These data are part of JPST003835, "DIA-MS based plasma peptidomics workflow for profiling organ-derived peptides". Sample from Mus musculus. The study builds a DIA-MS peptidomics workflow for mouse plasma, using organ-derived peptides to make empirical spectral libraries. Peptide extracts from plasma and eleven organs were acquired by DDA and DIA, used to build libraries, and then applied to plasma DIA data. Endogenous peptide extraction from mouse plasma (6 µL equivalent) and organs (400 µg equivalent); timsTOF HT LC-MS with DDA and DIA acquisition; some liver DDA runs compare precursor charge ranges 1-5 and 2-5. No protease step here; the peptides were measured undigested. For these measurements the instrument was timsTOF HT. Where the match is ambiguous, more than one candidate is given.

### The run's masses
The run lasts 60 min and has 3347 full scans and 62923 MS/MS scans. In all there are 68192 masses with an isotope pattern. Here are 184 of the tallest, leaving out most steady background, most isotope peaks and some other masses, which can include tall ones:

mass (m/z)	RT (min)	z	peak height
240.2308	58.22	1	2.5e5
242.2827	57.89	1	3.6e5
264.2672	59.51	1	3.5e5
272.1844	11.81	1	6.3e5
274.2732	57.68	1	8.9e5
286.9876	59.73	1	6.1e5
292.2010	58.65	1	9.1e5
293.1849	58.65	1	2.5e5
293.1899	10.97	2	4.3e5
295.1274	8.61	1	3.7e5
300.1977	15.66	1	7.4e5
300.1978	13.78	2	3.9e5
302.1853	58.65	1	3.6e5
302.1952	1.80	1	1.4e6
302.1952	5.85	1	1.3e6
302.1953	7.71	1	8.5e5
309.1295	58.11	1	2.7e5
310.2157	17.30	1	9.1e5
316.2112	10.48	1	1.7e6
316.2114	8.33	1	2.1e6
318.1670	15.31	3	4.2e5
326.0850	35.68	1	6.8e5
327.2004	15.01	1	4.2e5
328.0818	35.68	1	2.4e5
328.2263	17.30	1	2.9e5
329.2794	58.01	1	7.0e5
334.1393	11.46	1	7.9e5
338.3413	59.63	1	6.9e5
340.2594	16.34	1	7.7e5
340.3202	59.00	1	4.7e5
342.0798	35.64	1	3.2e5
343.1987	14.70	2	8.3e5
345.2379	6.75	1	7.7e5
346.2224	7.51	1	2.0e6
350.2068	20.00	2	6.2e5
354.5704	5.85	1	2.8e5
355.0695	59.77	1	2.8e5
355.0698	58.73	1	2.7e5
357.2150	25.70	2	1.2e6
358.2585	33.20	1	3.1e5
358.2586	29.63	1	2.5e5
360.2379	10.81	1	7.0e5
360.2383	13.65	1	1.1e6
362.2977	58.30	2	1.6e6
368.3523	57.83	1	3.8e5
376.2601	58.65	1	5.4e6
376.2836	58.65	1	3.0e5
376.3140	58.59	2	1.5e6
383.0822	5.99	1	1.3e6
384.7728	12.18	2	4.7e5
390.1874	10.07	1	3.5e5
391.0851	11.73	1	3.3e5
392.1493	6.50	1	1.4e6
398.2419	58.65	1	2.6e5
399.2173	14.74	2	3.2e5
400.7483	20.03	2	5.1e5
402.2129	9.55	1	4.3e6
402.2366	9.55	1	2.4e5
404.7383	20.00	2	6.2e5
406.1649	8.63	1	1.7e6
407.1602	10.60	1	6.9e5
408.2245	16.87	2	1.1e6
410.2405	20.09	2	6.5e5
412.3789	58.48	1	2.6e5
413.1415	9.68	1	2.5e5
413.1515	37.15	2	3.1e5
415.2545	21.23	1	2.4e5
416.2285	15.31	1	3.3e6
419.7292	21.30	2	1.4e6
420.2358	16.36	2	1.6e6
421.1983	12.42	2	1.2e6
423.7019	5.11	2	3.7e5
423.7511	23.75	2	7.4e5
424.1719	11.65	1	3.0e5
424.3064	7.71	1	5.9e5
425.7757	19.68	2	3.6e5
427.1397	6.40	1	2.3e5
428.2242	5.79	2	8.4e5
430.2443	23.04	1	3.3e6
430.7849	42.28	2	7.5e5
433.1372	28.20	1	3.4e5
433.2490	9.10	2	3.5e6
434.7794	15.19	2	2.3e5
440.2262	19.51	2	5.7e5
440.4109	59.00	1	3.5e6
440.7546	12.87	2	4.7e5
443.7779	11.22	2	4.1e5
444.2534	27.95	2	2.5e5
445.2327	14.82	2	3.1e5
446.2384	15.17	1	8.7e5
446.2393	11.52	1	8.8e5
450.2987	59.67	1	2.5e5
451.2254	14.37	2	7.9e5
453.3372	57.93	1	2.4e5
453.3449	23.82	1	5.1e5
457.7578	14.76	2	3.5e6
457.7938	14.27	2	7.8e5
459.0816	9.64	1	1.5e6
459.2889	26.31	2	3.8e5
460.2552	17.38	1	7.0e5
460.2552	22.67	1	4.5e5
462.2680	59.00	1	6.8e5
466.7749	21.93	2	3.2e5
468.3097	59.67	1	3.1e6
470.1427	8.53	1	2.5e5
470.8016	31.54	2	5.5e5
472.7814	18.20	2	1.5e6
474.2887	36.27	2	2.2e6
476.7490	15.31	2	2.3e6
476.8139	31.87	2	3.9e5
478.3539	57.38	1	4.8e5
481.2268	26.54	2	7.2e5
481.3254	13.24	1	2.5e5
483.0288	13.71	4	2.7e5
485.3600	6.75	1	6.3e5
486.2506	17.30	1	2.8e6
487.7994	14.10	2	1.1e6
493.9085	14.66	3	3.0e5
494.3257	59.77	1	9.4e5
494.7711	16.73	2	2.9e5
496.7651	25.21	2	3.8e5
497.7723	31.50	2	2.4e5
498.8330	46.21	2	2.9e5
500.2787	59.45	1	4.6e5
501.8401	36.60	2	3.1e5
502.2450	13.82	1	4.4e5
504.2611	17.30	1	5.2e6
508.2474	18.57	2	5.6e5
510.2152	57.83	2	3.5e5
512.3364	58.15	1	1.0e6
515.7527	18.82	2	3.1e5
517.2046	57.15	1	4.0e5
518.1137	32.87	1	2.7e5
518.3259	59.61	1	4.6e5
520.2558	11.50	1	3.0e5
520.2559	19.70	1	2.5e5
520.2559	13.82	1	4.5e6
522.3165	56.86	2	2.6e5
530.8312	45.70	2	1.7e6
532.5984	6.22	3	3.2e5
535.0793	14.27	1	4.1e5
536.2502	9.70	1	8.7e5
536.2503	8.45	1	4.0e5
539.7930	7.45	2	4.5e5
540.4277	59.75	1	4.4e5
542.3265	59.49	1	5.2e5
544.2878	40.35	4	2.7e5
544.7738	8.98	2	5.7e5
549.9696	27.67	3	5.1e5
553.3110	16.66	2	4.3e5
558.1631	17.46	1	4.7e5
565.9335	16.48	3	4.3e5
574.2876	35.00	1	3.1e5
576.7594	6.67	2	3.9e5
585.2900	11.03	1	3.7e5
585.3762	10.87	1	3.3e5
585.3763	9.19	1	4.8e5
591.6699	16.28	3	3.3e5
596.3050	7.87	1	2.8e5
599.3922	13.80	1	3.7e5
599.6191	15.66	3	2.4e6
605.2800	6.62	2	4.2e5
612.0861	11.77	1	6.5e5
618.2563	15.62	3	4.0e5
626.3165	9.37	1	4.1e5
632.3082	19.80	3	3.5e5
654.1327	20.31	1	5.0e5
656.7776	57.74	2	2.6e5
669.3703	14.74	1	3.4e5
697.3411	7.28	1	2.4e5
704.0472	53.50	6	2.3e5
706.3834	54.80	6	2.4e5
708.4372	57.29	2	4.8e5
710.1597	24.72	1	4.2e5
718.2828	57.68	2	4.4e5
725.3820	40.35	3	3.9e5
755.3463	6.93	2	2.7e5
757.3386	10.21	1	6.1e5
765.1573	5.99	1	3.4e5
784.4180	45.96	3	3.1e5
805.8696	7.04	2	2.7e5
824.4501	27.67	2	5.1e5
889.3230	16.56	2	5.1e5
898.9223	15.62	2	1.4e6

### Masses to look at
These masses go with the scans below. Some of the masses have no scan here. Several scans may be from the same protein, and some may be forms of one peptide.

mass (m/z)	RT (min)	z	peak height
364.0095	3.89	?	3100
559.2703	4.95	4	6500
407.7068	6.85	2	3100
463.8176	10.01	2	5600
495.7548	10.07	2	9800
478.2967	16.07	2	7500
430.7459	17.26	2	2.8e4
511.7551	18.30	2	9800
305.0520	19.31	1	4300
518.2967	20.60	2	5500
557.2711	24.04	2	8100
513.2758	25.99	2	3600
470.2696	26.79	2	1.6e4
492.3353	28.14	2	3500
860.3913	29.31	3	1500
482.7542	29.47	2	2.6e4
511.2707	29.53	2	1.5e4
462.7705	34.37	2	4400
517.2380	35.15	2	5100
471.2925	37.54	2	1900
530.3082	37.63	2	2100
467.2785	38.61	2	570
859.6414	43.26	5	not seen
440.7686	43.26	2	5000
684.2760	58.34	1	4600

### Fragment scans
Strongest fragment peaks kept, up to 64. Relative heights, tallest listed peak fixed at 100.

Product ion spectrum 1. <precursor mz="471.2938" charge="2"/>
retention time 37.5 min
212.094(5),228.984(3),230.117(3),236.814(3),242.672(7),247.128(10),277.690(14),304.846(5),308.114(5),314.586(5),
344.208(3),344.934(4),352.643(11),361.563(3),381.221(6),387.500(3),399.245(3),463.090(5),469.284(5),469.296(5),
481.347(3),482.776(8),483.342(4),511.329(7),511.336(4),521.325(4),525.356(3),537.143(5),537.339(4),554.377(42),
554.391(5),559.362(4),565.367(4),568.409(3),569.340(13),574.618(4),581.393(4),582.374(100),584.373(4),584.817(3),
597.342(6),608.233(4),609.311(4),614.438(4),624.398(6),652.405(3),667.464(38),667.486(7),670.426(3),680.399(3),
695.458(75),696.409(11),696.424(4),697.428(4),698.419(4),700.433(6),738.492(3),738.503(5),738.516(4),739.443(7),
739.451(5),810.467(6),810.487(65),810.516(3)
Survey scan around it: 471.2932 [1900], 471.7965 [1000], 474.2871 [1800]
Peak assignments:
y2 +DL	247.128
y6	700.433
b5	469.284
b6 +L	582.374
b7 +I	695.458
b8 +D	810.487
b4-NH3	381.221
a6	554.377
a7	667.464
Proposed peptide: AGIRALIDL
Probability: 0.90
Source protein: Transmembrane protein 82 (Tmem82, Q8R115)

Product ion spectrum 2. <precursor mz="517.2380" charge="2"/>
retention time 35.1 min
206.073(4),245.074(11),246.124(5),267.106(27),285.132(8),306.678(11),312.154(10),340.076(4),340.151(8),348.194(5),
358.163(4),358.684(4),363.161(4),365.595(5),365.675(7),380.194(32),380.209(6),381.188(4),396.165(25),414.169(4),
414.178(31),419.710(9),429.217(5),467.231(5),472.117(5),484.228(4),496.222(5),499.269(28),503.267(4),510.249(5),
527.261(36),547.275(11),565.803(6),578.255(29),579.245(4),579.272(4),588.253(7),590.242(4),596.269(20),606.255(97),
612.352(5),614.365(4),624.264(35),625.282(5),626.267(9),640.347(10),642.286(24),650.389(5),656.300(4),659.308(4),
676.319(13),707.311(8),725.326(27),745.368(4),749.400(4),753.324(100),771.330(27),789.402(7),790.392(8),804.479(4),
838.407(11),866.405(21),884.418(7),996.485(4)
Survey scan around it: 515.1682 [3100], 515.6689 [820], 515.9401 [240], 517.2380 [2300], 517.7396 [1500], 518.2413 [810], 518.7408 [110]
Peak assignments:
y4	547.275
y5 +E	676.319
y6 +I	789.402
b2 +ED	245.074
b3 +I	358.163
b5 +EH	624.264
b6 +F	771.330
b7 +L	884.418
b3-H2O	340.151
b5-H2O	606.255
b6-H2O	753.324
b7-H2O	866.405
a5	596.269
internal IEH	380.194
internal EHF-H2O	396.165
internal EHF	414.178
internal IEHF	527.261
Proposed peptide: EDIEHFLM
Probability: 0.99
Source protein: Interferon regulatory factor 7 (Irf7, P70434)

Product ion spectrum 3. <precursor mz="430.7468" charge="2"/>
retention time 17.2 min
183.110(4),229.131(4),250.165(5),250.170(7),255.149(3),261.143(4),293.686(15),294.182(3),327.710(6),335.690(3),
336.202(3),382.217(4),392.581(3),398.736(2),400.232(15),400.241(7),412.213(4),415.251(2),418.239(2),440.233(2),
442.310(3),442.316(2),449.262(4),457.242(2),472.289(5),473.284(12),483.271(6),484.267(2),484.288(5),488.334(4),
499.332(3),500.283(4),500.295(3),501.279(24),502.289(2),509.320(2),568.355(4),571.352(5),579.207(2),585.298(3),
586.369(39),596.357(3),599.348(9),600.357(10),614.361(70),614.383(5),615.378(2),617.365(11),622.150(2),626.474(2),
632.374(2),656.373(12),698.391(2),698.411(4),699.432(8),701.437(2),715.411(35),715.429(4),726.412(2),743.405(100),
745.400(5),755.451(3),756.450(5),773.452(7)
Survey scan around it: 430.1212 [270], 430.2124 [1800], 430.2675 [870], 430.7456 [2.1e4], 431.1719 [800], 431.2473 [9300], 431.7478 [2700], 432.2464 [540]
Peak assignments:
y5	617.365
y7 +GV	773.452
b4	400.232
b5 +T	501.279
b6 +L	614.361
b7 +E	743.405
y5-H2O	599.348
y7-H2O	755.451
b4-H2O	382.217
b5-H2O	483.271
b6-H2O	596.357
a5	473.284
a6	586.369
a7	715.411
internal RTLE	500.283
Proposed peptide: SGVRTLEV
Probability: 0.99
Source protein: Protein FAM135A (Fam135a, Q6NS59)

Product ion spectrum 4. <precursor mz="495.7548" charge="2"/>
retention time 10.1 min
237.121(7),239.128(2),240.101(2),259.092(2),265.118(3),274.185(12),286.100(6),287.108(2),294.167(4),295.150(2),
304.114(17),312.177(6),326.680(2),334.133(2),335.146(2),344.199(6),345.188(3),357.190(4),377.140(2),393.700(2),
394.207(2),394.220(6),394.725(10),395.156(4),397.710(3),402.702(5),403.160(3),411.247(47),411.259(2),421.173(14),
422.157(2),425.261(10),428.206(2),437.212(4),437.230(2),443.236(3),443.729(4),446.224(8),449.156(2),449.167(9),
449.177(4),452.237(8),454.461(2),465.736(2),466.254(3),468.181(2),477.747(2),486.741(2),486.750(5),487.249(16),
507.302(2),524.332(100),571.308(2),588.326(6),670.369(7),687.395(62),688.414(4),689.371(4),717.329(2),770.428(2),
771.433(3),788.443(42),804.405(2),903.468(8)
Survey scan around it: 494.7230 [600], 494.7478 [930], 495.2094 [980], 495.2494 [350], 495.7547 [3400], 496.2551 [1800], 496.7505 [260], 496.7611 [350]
Peak assignments:
y2 +RV	274.185
y3 +H	411.247
y4 +L	524.332
y5 +Y	687.395
y5 2+	344.199
y6 +T	788.443
y6 2+	394.725
y7 +D	903.468
y7 2+	452.237
b3 +SDT	304.114
b6 +YLH	717.329
b7 2+ +R	437.212
y3-NH3	394.220
y4-NH3	507.302
y5-NH3	670.369
y6-H2O	770.428
y7-H2O 2+	443.236
y7-NH3 2+	443.729
b3-H2O	286.100
b4-H2O	449.167
b7-H2O 2+	428.206
prec-H2O 2+	486.750
internal TY-CO	237.121
internal TY	265.118
internal HR	294.167
Proposed peptide: SDTYLHRV
Probability: 0.99
Source protein: ATP-dependent RNA helicase DDX39A (Ddx39a, Q8VDW0) (or a close relative)

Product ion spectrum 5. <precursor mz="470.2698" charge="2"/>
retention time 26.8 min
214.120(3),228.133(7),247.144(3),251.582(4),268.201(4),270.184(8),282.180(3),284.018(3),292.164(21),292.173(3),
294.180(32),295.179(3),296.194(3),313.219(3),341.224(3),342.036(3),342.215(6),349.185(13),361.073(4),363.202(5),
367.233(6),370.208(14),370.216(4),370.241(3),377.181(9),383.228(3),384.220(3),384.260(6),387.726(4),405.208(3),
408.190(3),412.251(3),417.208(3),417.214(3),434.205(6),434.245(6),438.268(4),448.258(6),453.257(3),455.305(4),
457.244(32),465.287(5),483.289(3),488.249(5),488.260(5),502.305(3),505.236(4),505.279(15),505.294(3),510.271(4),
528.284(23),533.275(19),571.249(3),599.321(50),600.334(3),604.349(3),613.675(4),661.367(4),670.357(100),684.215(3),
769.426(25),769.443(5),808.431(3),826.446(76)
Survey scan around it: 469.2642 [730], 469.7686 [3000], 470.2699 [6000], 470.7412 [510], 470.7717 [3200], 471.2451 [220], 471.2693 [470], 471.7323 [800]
Peak assignments:
y2 +KF	294.180
y3 +Y	457.244
y4 +A	528.284
y5 +A	599.321
y6 +A	670.357
y7 +V	769.426
y8 +G	826.446
b3 +LGV	270.184
b4 +A	341.224
b5 +A	412.251
b6 +A	483.289
b8 2+ +YK	387.726
y4-H2O	510.271
y8-NH3 2+	405.208
b6-H2O	465.287
a5	384.260
internal AAA	214.120
internal GVA	228.133
internal YK	292.164
internal AYK	363.202
internal AAAY	377.181
Proposed peptide: LGVAAAYKF
Probability: 0.99
Source protein: Cytochrome c oxidase subunit 6C (Cox6c, Q9CPQ1)

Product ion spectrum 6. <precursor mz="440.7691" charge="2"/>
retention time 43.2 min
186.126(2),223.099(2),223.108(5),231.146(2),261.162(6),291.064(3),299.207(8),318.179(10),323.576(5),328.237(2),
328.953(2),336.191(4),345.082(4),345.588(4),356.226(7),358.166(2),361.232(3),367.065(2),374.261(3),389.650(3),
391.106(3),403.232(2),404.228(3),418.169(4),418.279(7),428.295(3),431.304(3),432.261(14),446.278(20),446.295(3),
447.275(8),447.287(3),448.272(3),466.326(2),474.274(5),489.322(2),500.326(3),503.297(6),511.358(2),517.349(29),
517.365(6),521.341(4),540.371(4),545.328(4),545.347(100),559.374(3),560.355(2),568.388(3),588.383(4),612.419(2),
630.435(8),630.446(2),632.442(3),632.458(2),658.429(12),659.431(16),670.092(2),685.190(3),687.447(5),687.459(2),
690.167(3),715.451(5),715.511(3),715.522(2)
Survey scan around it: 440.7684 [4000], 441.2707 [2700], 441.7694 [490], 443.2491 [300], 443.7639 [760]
Peak assignments:
y2 +GF	223.108
y3 +I	336.191
b2 +KG	186.126
b3 +I	299.207
b4 +F	446.278
b5 +V	545.347
b6 +I	658.429
b7 +G	715.451
y3-H2O	318.179
a4	418.279
a5	517.349
a6	630.435
a7	687.459
prec-NH3 2+	432.261
internal IF	261.162
Proposed peptide: KGIFVIGF
Probability: 0.98
Source protein: 2-amino-3-ketobutyrate coenzyme A ligase, mitochondrial (Gcat, O88986)

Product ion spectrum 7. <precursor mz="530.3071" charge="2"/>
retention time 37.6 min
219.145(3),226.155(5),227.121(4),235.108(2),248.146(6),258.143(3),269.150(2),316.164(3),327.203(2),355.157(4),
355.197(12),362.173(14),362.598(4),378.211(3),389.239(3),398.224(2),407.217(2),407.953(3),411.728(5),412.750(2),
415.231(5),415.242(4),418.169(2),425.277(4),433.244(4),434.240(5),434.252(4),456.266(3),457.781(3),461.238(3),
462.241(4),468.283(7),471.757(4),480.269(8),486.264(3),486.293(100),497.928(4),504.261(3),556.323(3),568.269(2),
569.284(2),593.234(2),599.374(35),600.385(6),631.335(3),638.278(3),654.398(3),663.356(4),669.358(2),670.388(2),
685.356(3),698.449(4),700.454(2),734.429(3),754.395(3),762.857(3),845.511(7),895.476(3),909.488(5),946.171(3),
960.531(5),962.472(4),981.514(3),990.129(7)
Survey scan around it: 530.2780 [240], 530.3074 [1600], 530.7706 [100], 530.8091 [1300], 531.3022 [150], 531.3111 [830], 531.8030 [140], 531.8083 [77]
Peak assignments:
y3 +KEL	389.239
y4 +P	486.293
y5 +I	599.374
y6 +V	698.449
y7 +F	845.511
y8 +D	960.531
b3 +VDF	362.173
b4 +V	461.238
y4-H2O	468.283
a4	433.244
internal PK	226.155
internal KE	258.143
internal PKE	355.197
Proposed peptide: VDFVIPKEL
Probability: 0.99
Source protein: Cold shock domain-containing protein E1 (Csde1, Q91W50)

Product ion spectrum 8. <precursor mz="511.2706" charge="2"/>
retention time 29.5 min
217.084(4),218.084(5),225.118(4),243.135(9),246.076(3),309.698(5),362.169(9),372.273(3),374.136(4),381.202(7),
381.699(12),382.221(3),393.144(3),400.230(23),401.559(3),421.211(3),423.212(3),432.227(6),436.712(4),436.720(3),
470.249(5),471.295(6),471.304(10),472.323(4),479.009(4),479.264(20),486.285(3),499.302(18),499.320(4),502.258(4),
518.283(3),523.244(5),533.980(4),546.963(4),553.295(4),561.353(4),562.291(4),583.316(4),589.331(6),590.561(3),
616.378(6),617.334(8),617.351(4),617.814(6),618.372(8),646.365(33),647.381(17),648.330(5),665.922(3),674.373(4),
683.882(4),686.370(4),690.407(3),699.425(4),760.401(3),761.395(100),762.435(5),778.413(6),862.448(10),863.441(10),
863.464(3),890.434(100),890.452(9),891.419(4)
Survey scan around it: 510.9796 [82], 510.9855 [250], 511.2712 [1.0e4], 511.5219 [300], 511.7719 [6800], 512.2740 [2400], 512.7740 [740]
Peak assignments:
y4	523.244
y6 +RV	778.413
b4	400.230
b5 +V	499.302
b6 +F	646.365
b7 +D	761.395
b7 2+	381.202
b8 +E	890.434
y2-H2O	243.135
y6-H2O	760.401
b4-H2O	382.221
b8-H2O 2+	436.720
a5	471.304
a6	618.372
a8	862.448
prec-H2O 2+	502.258
internal VFD	362.169
Proposed peptide: SGVRVFDEL
Probability: 0.99
Source protein: Cryptochrome-2 (Cry2, Q9R194)

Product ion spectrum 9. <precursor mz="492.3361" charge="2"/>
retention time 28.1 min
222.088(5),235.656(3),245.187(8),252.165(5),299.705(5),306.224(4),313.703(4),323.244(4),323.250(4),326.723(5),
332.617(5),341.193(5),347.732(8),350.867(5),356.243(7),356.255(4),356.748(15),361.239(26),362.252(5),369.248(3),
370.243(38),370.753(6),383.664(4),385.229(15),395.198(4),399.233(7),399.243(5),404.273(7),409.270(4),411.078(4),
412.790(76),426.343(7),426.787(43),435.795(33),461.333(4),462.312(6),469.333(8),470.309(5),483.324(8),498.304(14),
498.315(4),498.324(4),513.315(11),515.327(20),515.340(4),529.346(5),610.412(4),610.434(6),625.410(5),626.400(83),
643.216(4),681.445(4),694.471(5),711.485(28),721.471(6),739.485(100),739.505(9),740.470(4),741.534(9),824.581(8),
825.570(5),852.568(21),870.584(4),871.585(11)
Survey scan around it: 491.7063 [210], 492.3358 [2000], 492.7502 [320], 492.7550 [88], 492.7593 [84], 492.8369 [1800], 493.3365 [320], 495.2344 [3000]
Peak assignments:
y2 +LL	245.187
y6	741.534
y7 +E	870.584
y7 2+	435.795
b3 +IER	399.233
b4 +V	498.304
b5 +K	626.400
b5 2+	313.703
b6 +L	739.485
b6 2+	370.243
b7 +L	852.568
b7 2+	426.787
y4-NH3	469.333
b6-H2O	721.471
b6-H2O 2+	361.239
a4	470.309
a6	711.485
prec-H2O 2+	483.324
internal ERVK	513.315
Proposed peptide: IERVKLLL
Probability: 0.99
Source protein: ADP/ATP translocase 2 (Slc25a5, P51881) (or a close relative)

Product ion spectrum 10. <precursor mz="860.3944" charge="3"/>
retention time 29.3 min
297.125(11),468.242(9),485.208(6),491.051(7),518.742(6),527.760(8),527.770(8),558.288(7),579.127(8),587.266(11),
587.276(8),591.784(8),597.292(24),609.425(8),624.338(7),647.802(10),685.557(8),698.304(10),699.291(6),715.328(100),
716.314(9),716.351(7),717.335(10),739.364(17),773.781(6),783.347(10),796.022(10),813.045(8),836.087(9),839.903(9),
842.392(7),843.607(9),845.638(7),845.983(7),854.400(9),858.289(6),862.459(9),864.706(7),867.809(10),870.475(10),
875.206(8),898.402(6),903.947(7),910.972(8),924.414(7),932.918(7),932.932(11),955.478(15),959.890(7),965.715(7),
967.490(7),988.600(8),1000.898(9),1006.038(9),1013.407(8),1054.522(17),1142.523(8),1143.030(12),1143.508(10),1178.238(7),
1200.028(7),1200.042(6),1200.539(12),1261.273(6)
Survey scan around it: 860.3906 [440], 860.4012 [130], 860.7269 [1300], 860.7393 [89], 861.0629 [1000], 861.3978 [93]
Peak assignments:
y5	624.338
y6 +D	739.364
y8 +DL	967.490
y16 2+	932.932
b5	587.266
b6 +Q	715.328
b10 2+	591.784
b20 2+	1142.523
y16-NH3 2+	924.414
b6-NH3	698.304
b9-NH3 2+	518.742
b11-NH3 2+	647.802
b18-NH3 2+	1013.407
prec-H2O 3+	854.400
internal PQLEE	597.292
b20 2+ isotope	1143.030
Proposed peptide: [+42.0106]-TEKDAQPQLEEADDDLDSKLNY
Probability: 0.90
Source protein: Rho GDP-dissociation inhibitor 2 (Arhgdib, Q61599)

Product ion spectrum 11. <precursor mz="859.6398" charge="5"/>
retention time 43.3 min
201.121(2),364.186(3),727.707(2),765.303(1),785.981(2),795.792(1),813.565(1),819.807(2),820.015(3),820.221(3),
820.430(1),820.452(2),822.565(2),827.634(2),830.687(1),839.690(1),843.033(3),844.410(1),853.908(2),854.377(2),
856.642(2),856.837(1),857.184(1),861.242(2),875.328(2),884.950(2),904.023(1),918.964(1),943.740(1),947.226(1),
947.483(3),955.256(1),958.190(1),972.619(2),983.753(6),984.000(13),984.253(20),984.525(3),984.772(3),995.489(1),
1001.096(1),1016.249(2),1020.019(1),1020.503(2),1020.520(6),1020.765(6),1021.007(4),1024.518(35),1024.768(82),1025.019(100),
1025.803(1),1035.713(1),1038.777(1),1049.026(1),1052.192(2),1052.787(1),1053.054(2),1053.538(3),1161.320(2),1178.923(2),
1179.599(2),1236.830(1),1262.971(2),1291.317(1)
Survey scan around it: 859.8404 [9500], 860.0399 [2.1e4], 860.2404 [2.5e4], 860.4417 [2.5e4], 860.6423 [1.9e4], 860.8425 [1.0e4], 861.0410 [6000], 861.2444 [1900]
Peak assignments: none
Proposed peptide: none found

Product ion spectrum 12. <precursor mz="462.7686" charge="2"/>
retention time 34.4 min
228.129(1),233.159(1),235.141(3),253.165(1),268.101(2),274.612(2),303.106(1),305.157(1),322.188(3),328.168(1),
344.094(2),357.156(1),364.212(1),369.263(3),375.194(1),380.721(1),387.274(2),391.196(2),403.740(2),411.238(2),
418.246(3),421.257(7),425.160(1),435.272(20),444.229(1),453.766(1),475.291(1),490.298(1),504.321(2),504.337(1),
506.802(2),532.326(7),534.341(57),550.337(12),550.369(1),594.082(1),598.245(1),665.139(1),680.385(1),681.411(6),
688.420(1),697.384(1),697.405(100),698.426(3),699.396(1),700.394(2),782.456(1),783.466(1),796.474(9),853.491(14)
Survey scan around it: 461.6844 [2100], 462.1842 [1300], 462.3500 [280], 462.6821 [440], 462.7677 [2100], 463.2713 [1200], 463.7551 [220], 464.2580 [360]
Peak assignments:
y2 +RF	322.188
y3 +L	435.272
y4 +V	534.341
y5 +Y	697.405
y6 +V	796.474
y7 +G	853.491
b4	391.196
y3-NH3	418.246
y5-NH3	680.385
prec-H2O 2+	453.766
internal VLR	369.263
internal VYVL	475.291
internal YVLR	532.326
Proposed peptide: AGVYVLRF
Probability: 0.99
Source protein: SEC14-like protein 4 (Sec14l4, Q8R0F9)

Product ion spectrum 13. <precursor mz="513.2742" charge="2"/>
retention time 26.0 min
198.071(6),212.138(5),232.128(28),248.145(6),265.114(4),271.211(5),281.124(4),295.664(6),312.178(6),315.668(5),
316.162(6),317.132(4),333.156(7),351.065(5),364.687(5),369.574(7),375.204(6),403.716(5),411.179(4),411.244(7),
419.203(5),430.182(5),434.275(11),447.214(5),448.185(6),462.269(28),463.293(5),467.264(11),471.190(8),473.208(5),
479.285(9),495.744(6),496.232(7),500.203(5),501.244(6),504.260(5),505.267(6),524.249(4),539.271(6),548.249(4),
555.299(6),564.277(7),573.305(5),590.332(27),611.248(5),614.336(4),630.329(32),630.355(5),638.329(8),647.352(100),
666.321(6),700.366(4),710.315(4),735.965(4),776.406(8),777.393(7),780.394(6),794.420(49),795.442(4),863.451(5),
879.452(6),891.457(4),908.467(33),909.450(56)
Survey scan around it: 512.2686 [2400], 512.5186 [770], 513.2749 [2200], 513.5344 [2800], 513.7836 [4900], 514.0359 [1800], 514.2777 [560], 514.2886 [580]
Peak assignments:
y2 +NV	232.128
y5 +QGF	564.277
b4	462.269
b5 +Q	590.332
b5 2+	295.664
b6 +G	647.352
b7 +F	794.420
b8 +N	908.467
y6-NH3	710.315
b5-NH3	573.305
b6-NH3	630.329
b6-NH3 2+	315.668
b7-H2O	776.406
b7-NH3	777.393
a3	271.211
a4	434.275
prec-H2O 2+	504.260
internal QGF	333.156
Proposed peptide: KGLYQGFNV
Probability: 0.99
Source protein: ADP/ATP translocase 2 (Slc25a5, P51881)

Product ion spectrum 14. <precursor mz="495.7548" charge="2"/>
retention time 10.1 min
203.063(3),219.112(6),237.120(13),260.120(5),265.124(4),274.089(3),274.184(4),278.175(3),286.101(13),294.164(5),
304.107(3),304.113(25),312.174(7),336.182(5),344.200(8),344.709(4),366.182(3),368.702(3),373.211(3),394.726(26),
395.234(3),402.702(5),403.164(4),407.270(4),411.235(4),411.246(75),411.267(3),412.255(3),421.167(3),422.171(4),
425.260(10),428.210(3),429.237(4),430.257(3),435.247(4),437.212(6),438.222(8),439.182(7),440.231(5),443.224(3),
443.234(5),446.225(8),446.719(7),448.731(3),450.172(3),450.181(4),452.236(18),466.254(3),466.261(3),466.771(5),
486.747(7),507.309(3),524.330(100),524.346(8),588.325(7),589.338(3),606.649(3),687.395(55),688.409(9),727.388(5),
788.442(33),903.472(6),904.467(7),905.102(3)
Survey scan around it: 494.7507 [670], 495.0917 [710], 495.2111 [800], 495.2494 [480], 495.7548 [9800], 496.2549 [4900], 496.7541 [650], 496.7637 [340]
The same precursor as scan 4 and at about the same time. Recurring here: that scan's y3, y4, y5, y5 2+, y6, y6 2+, y7 and y7 2+.
Peak assignments:
y2 +RV	274.184
y3 +H	411.246
y4 +L	524.330
y5 +Y	687.395
y5 2+	344.200
y6 +T	788.442
y6 2+	394.726
y7 +D	903.472
y7 2+	452.236
b2 +SD	203.063
b3 +T	304.113
b7 2+	437.212
y4-NH3	507.309
y7-H2O 2+	443.234
b3-H2O	286.101
b7-H2O 2+	428.210
prec-H2O 2+	486.747
internal HR	294.164
y7 isotope	904.467
Proposed peptide: SDTYLHRV
Probability: 0.99
Source protein: ATP-dependent RNA helicase DDX39A (Ddx39a, Q8VDW0) (or a close relative)

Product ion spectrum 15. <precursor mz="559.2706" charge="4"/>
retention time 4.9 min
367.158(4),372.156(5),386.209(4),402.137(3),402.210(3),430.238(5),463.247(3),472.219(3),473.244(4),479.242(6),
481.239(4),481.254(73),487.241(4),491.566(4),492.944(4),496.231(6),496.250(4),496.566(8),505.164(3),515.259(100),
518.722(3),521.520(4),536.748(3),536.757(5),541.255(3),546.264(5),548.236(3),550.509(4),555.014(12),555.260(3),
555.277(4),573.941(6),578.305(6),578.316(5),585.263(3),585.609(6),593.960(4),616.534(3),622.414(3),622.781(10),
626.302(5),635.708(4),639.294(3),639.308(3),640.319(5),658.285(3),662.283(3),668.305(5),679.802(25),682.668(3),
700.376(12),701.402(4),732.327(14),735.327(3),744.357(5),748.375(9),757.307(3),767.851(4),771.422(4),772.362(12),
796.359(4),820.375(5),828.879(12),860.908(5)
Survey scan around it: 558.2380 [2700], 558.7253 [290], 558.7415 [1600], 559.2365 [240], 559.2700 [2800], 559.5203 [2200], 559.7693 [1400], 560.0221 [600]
Peak assignments:
y7 2+	386.209
y9 2+ +CV	487.241
y14 2+	732.327
y15 2+ +Q	796.359
b6-NH3	626.302
prec-NH3 4+	555.014
prec-NH3 4+ isotope	555.260
Proposed peptide: LNQSISQM[+15.9949]AGQSCVQLSISHS
Probability: 0.45
Could also be: anything else, 0.55
Source protein: Gene model 608, (NCBI) (Usf3, B2RUQ2), if the peptide is right

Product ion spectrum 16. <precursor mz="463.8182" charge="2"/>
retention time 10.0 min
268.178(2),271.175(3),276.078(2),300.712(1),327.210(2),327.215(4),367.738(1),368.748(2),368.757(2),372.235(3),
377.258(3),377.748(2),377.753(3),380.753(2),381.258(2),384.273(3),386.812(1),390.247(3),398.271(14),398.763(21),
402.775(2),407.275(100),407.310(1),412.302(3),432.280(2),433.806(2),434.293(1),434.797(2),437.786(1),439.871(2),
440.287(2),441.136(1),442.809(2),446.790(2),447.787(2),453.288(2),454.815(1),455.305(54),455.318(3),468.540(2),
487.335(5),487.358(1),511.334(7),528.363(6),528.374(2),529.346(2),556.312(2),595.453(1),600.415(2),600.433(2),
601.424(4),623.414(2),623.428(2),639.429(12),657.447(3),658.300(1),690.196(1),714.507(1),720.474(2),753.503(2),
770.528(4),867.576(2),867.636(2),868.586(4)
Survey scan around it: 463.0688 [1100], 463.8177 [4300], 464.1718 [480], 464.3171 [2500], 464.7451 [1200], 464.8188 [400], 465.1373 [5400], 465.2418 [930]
Peak assignments:
y4	487.335
y5 +L	600.415
y5 2+	300.712
y7 +GL	770.528
b3 +RGL	327.215
b5 +LA	511.334
b6 +K	639.429
b7 2+ +R	398.271
y2-NH3	271.175
y7-NH3	753.503
y7-NH3 2+	377.258
prec-H2O 2+	454.815
prec-NH3 2+	455.305
Proposed peptide: RGLLAKRL
Probability: 0.99
Source protein: Cytochrome c oxidase subunit 6C (Cox6c, Q9CPQ1)

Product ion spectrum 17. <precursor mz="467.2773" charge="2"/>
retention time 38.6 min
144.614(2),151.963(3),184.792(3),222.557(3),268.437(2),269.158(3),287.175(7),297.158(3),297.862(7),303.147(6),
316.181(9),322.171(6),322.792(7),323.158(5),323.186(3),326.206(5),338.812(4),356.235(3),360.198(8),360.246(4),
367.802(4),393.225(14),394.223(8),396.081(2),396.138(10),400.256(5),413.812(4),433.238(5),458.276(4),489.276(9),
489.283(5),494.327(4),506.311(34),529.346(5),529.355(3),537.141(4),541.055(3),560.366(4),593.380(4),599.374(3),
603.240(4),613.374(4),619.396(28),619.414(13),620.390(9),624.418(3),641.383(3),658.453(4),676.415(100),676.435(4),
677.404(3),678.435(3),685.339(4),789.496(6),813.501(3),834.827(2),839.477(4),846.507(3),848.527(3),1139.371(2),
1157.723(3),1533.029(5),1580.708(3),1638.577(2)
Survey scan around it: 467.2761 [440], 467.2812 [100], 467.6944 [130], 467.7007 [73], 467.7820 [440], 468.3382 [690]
Peak assignments:
y3 +ARF	393.225
y4 +L	506.311
y5 +L	619.396
y6 +G	676.415
y7 +L	789.496
y8 +G	846.507
y4-NH3	489.283
b4-H2O	297.158
prec-H2O 2+	458.276
Proposed peptide: SGLGLLARF
Probability: 0.99
Source protein: Trinucleotide repeat-containing gene 18 protein (Tnrc18, Q80WC3)

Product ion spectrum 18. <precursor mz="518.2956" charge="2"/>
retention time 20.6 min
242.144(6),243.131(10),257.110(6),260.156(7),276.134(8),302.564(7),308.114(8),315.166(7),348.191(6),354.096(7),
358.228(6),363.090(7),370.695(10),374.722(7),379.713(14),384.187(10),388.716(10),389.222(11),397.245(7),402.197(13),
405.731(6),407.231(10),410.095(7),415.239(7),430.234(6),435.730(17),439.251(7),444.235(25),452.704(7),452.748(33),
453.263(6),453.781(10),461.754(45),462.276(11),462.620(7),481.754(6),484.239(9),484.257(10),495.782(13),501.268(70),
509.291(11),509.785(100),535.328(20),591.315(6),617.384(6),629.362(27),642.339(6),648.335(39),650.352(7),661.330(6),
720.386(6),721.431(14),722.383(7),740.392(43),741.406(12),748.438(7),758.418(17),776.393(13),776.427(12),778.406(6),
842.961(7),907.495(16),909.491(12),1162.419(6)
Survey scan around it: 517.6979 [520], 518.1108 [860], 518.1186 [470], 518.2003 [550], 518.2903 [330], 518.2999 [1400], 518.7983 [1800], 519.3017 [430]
Peak assignments:
y2 +QL	260.156
y3 +F	407.231
y4 +K	535.328
y6 +SV	721.431
y8 +GE	907.495
b3 +KGE	315.166
b4 +S	402.197
b5 +V	501.268
b6 +K	629.362
b7 +F	776.427
b7 2+	388.716
b8 2+ +Q	452.748
y2-NH3	243.131
b4-H2O	384.187
b5-NH3	484.239
b7-H2O	758.418
b7-H2O 2+	379.713
b8-NH3 2+	444.235
a7	748.438
prec-H2O 2+	509.291
prec-NH3 2+	509.785
internal FQ	276.134
Proposed peptide: KGESVKFQL
Probability: 0.99
Source protein: Cold shock domain-containing protein E1 (Csde1, Q91W50)

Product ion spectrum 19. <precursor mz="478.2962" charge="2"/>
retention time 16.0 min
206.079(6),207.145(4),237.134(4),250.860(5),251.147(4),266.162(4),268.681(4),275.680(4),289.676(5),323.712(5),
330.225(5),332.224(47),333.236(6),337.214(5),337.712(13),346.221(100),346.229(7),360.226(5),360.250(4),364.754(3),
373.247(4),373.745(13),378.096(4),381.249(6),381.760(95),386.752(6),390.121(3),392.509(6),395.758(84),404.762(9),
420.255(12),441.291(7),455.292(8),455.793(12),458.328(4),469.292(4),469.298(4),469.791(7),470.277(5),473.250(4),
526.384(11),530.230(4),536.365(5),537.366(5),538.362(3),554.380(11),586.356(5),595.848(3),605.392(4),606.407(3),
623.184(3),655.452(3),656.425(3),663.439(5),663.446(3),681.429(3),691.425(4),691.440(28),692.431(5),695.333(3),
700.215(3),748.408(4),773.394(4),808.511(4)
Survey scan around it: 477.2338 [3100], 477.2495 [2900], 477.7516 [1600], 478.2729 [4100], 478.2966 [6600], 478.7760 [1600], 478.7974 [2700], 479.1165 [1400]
Peak assignments:
b4	441.291
b5 +L	554.380
b6 +H	691.440
b6 2+	346.221
b7 2+ +V	395.758
b5-H2O	536.365
b6-H2O 2+	337.214
b6-NH3 2+	337.712
b7-H2O 2+	386.752
a5	526.384
a6	663.446
prec-H2O 2+	469.292
internal HV	237.134
Proposed peptide: RGVKLHVF
Probability: 0.65
Could also be: anything else, 0.35
Source protein: Rho guanine nucleotide exchange factor 3 (Arhgef3, Q91X46), if the peptide is right

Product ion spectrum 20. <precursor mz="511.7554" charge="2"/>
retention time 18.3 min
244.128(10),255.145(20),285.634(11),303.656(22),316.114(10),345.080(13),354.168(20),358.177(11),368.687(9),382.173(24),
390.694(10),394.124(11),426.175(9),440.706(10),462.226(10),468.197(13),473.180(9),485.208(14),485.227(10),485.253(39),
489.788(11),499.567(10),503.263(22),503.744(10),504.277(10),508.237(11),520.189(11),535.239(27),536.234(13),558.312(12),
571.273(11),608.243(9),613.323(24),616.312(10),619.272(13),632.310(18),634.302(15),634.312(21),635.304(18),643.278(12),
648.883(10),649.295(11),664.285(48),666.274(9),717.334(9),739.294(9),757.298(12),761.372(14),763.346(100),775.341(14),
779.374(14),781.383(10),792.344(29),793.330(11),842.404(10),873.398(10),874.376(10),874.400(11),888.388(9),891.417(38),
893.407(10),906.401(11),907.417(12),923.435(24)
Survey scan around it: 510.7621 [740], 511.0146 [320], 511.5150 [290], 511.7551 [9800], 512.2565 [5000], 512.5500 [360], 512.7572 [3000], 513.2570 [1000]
Peak assignments:
y6	779.374
y8 +GS	923.435
y8 2+	462.226
b3 +VGS	244.128
b5 +KM	503.263
b6 +M	634.302
b7 +E	763.346
b7 2+	382.173
b8 +Q	891.417
y6-H2O	761.372
y8-NH3	906.401
b5-H2O	485.253
b8-H2O	873.398
b8-NH3	874.376
internal MMEQ	520.189
Proposed peptide: VGSKMMEQI
Probability: 0.98
Source protein: Shieldin complex subunit 2 (Shld2, Q3UEN2)

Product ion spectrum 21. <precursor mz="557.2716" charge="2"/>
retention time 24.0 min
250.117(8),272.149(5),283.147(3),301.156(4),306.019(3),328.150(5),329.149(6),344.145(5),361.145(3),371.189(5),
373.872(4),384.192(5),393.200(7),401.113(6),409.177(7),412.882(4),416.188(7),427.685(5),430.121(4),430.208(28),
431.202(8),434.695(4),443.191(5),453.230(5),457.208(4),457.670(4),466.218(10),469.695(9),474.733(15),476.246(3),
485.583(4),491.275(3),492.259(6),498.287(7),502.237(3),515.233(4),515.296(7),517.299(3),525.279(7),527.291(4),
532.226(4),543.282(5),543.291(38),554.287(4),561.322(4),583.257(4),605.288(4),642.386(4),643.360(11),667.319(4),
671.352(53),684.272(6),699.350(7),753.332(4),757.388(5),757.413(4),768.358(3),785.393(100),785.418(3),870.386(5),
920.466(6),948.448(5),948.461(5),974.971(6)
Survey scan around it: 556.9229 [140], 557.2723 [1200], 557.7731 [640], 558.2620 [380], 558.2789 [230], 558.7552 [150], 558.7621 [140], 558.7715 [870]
Peak assignments:
y2 +YF	329.149
y3 +N	443.191
b3 +RGS	301.156
b4 +E	430.208
b5 +L	543.291
b5 2+	272.149
b6 +Q	671.352
b7 +N	785.393
b7 2+	393.200
b8 +Y	948.448
b8 2+	474.733
y5-NH3	667.319
b3-H2O	283.147
b5-H2O	525.279
b7-NH3	768.358
b7-H2O 2+	384.192
b8-NH3 2+	466.218
a5	515.296
a8	920.466
Proposed peptide: RGSELQNYF
Probability: 0.99
Source protein: ATP-binding cassette sub-family E member 1 (Abce1, P61222)

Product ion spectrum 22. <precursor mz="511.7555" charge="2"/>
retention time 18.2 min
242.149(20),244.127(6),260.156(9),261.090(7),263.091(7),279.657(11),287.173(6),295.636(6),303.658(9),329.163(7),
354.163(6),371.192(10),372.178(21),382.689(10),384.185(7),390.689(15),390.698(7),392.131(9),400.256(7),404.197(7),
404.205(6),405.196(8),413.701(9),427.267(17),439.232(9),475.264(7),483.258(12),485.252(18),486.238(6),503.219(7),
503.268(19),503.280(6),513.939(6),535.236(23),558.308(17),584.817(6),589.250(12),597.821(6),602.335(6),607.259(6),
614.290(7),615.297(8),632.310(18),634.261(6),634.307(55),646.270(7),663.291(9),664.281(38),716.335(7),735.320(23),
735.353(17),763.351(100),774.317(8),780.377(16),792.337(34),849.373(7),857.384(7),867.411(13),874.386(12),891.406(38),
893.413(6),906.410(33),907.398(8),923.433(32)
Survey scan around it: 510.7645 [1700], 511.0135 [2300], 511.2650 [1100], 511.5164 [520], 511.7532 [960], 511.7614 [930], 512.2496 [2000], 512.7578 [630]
The same precursor as scan 20 and at about the same time. The peaks in common include that scan's b3, b5, b6, b7, b8 and y8.
Peak assignments:
y2 +QI	260.156
y8	923.433
b3 +VGS	244.127
b5 +KM	503.268
b6 +M	634.307
b7 +E	763.351
b8 +Q	891.406
y2-H2O	242.149
y3-H2O	371.192
y3-NH3	372.178
y4-NH3	503.219
y5-NH3	634.261
y7-NH3	849.373
y8-NH3	906.410
b5-H2O	485.252
b5-NH3	486.238
b8-NH3	874.386
a7	735.353
internal ME	261.090
internal MME	392.131
internal GSKM	404.197
Proposed peptide: VGSKMMEQI
Probability: 0.99
Source protein: Shieldin complex subunit 2 (Shld2, Q3UEN2)

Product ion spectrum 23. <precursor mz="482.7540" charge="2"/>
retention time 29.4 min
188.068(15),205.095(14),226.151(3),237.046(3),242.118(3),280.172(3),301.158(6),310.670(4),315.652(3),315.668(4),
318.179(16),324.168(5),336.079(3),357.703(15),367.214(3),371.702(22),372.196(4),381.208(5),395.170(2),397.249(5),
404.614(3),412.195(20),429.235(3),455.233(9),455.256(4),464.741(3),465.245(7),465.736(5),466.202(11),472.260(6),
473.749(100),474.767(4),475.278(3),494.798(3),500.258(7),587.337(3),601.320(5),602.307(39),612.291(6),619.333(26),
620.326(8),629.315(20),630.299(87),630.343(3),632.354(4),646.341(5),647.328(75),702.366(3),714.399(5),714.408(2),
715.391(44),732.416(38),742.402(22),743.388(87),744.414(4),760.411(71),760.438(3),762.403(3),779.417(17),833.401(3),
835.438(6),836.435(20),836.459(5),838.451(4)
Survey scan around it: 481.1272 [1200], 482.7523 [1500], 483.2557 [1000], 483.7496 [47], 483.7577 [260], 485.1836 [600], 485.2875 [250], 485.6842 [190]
Peak assignments:
y1 +W	205.095
y2 +L	318.179
y3 +F	465.245
y6 +SRA	779.417
y7 +G	836.435
b5	500.258
b6 +F	647.328
b6 2+	324.168
b7 +L	760.411
y6-NH3	762.403
y6-H2O 2+	381.208
b4-NH3	412.195
b5-NH3 2+	242.118
b6-H2O	629.315
b6-NH3	630.299
b6-NH3 2+	315.652
b7-H2O	742.402
b7-NH3	743.388
b7-H2O 2+	371.702
b7-NH3 2+	372.196
a5	472.260
a6	619.333
a7	732.416
prec-H2O 2+	473.749
Proposed peptide: QGSRAFLW
Probability: 0.85
Could also be: anything else, 0.15
Source protein: Thiol S-methyltransferase TMT1B (Tmt1b, Q9DD20)

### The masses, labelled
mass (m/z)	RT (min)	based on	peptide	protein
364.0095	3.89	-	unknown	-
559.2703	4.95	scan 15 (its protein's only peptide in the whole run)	LNQSISQM[+15.9949]AGQSCVQLSISHS (only a guess)	Usf3, if the peptide is right (rests on one peptide)
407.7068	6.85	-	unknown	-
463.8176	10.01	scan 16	RGLLAKRL	Cox6c
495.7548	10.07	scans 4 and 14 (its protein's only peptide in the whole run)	SDTYLHRV	Ddx39a (or a close relative) (rests on one peptide)
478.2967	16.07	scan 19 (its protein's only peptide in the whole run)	RGVKLHVF (uncertain)	Arhgef3, if the peptide is right (rests on one peptide)
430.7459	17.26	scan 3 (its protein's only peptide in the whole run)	SGVRTLEV	Fam135a (rests on one peptide)
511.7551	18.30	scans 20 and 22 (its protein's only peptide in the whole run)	VGSKMMEQI	Shld2 (rests on one peptide)
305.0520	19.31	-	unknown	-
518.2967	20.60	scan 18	KGESVKFQL	Csde1
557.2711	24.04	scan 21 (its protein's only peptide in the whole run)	RGSELQNYF	Abce1 (rests on one peptide)
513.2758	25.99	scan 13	KGLYQGFNV	Slc25a5
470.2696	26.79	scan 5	LGVAAAYKF	Cox6c
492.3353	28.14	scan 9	IERVKLLL	Slc25a5 (or a close relative)
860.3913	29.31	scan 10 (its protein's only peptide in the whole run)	[+42.0106]-TEKDAQPQLEEADDDLDSKLNY	Arhgdib (rests on one peptide)
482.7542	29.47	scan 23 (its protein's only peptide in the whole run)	QGSRAFLW	Tmt1b (rests on one peptide)
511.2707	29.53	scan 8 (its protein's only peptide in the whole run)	SGVRVFDEL	Cry2 (rests on one peptide)
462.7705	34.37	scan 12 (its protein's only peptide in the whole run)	AGVYVLRF	Sec14l4 (rests on one peptide)
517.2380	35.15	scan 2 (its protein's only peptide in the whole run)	EDIEHFLM	Irf7 (rests on one peptide)
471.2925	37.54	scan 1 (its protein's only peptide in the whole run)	AGIRALIDL	Tmem82 (rests on one peptide)
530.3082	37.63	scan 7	VDFVIPKEL	Csde1
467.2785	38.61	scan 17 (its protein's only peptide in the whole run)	SGLGLLARF	Tnrc18 (rests on one peptide)
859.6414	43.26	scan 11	unknown	-
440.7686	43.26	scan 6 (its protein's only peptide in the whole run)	KGIFVIGF	Gcat (rests on one peptide)
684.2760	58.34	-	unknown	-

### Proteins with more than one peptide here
- Scans 5 and 16: 2 peptides of Cytochrome c oxidase subunit 6C (Cox6c, Q9CPQ1). These scans cover residues 13-20 and 32-40 of its 76 residues.
- Scans 7 and 18: 2 peptides of Cold shock domain-containing protein E1 (Csde1, Q91W50). These scans cover residues 289-297 and 648-656 of its 798 residues.
- Scans 9 and 13: 2 peptides of ADP/ATP translocase 2 (Slc25a5, P51881). These scans cover residues 29-36 and 171-179 of its 298 residues. 1 of the peptides could also come from a close relative.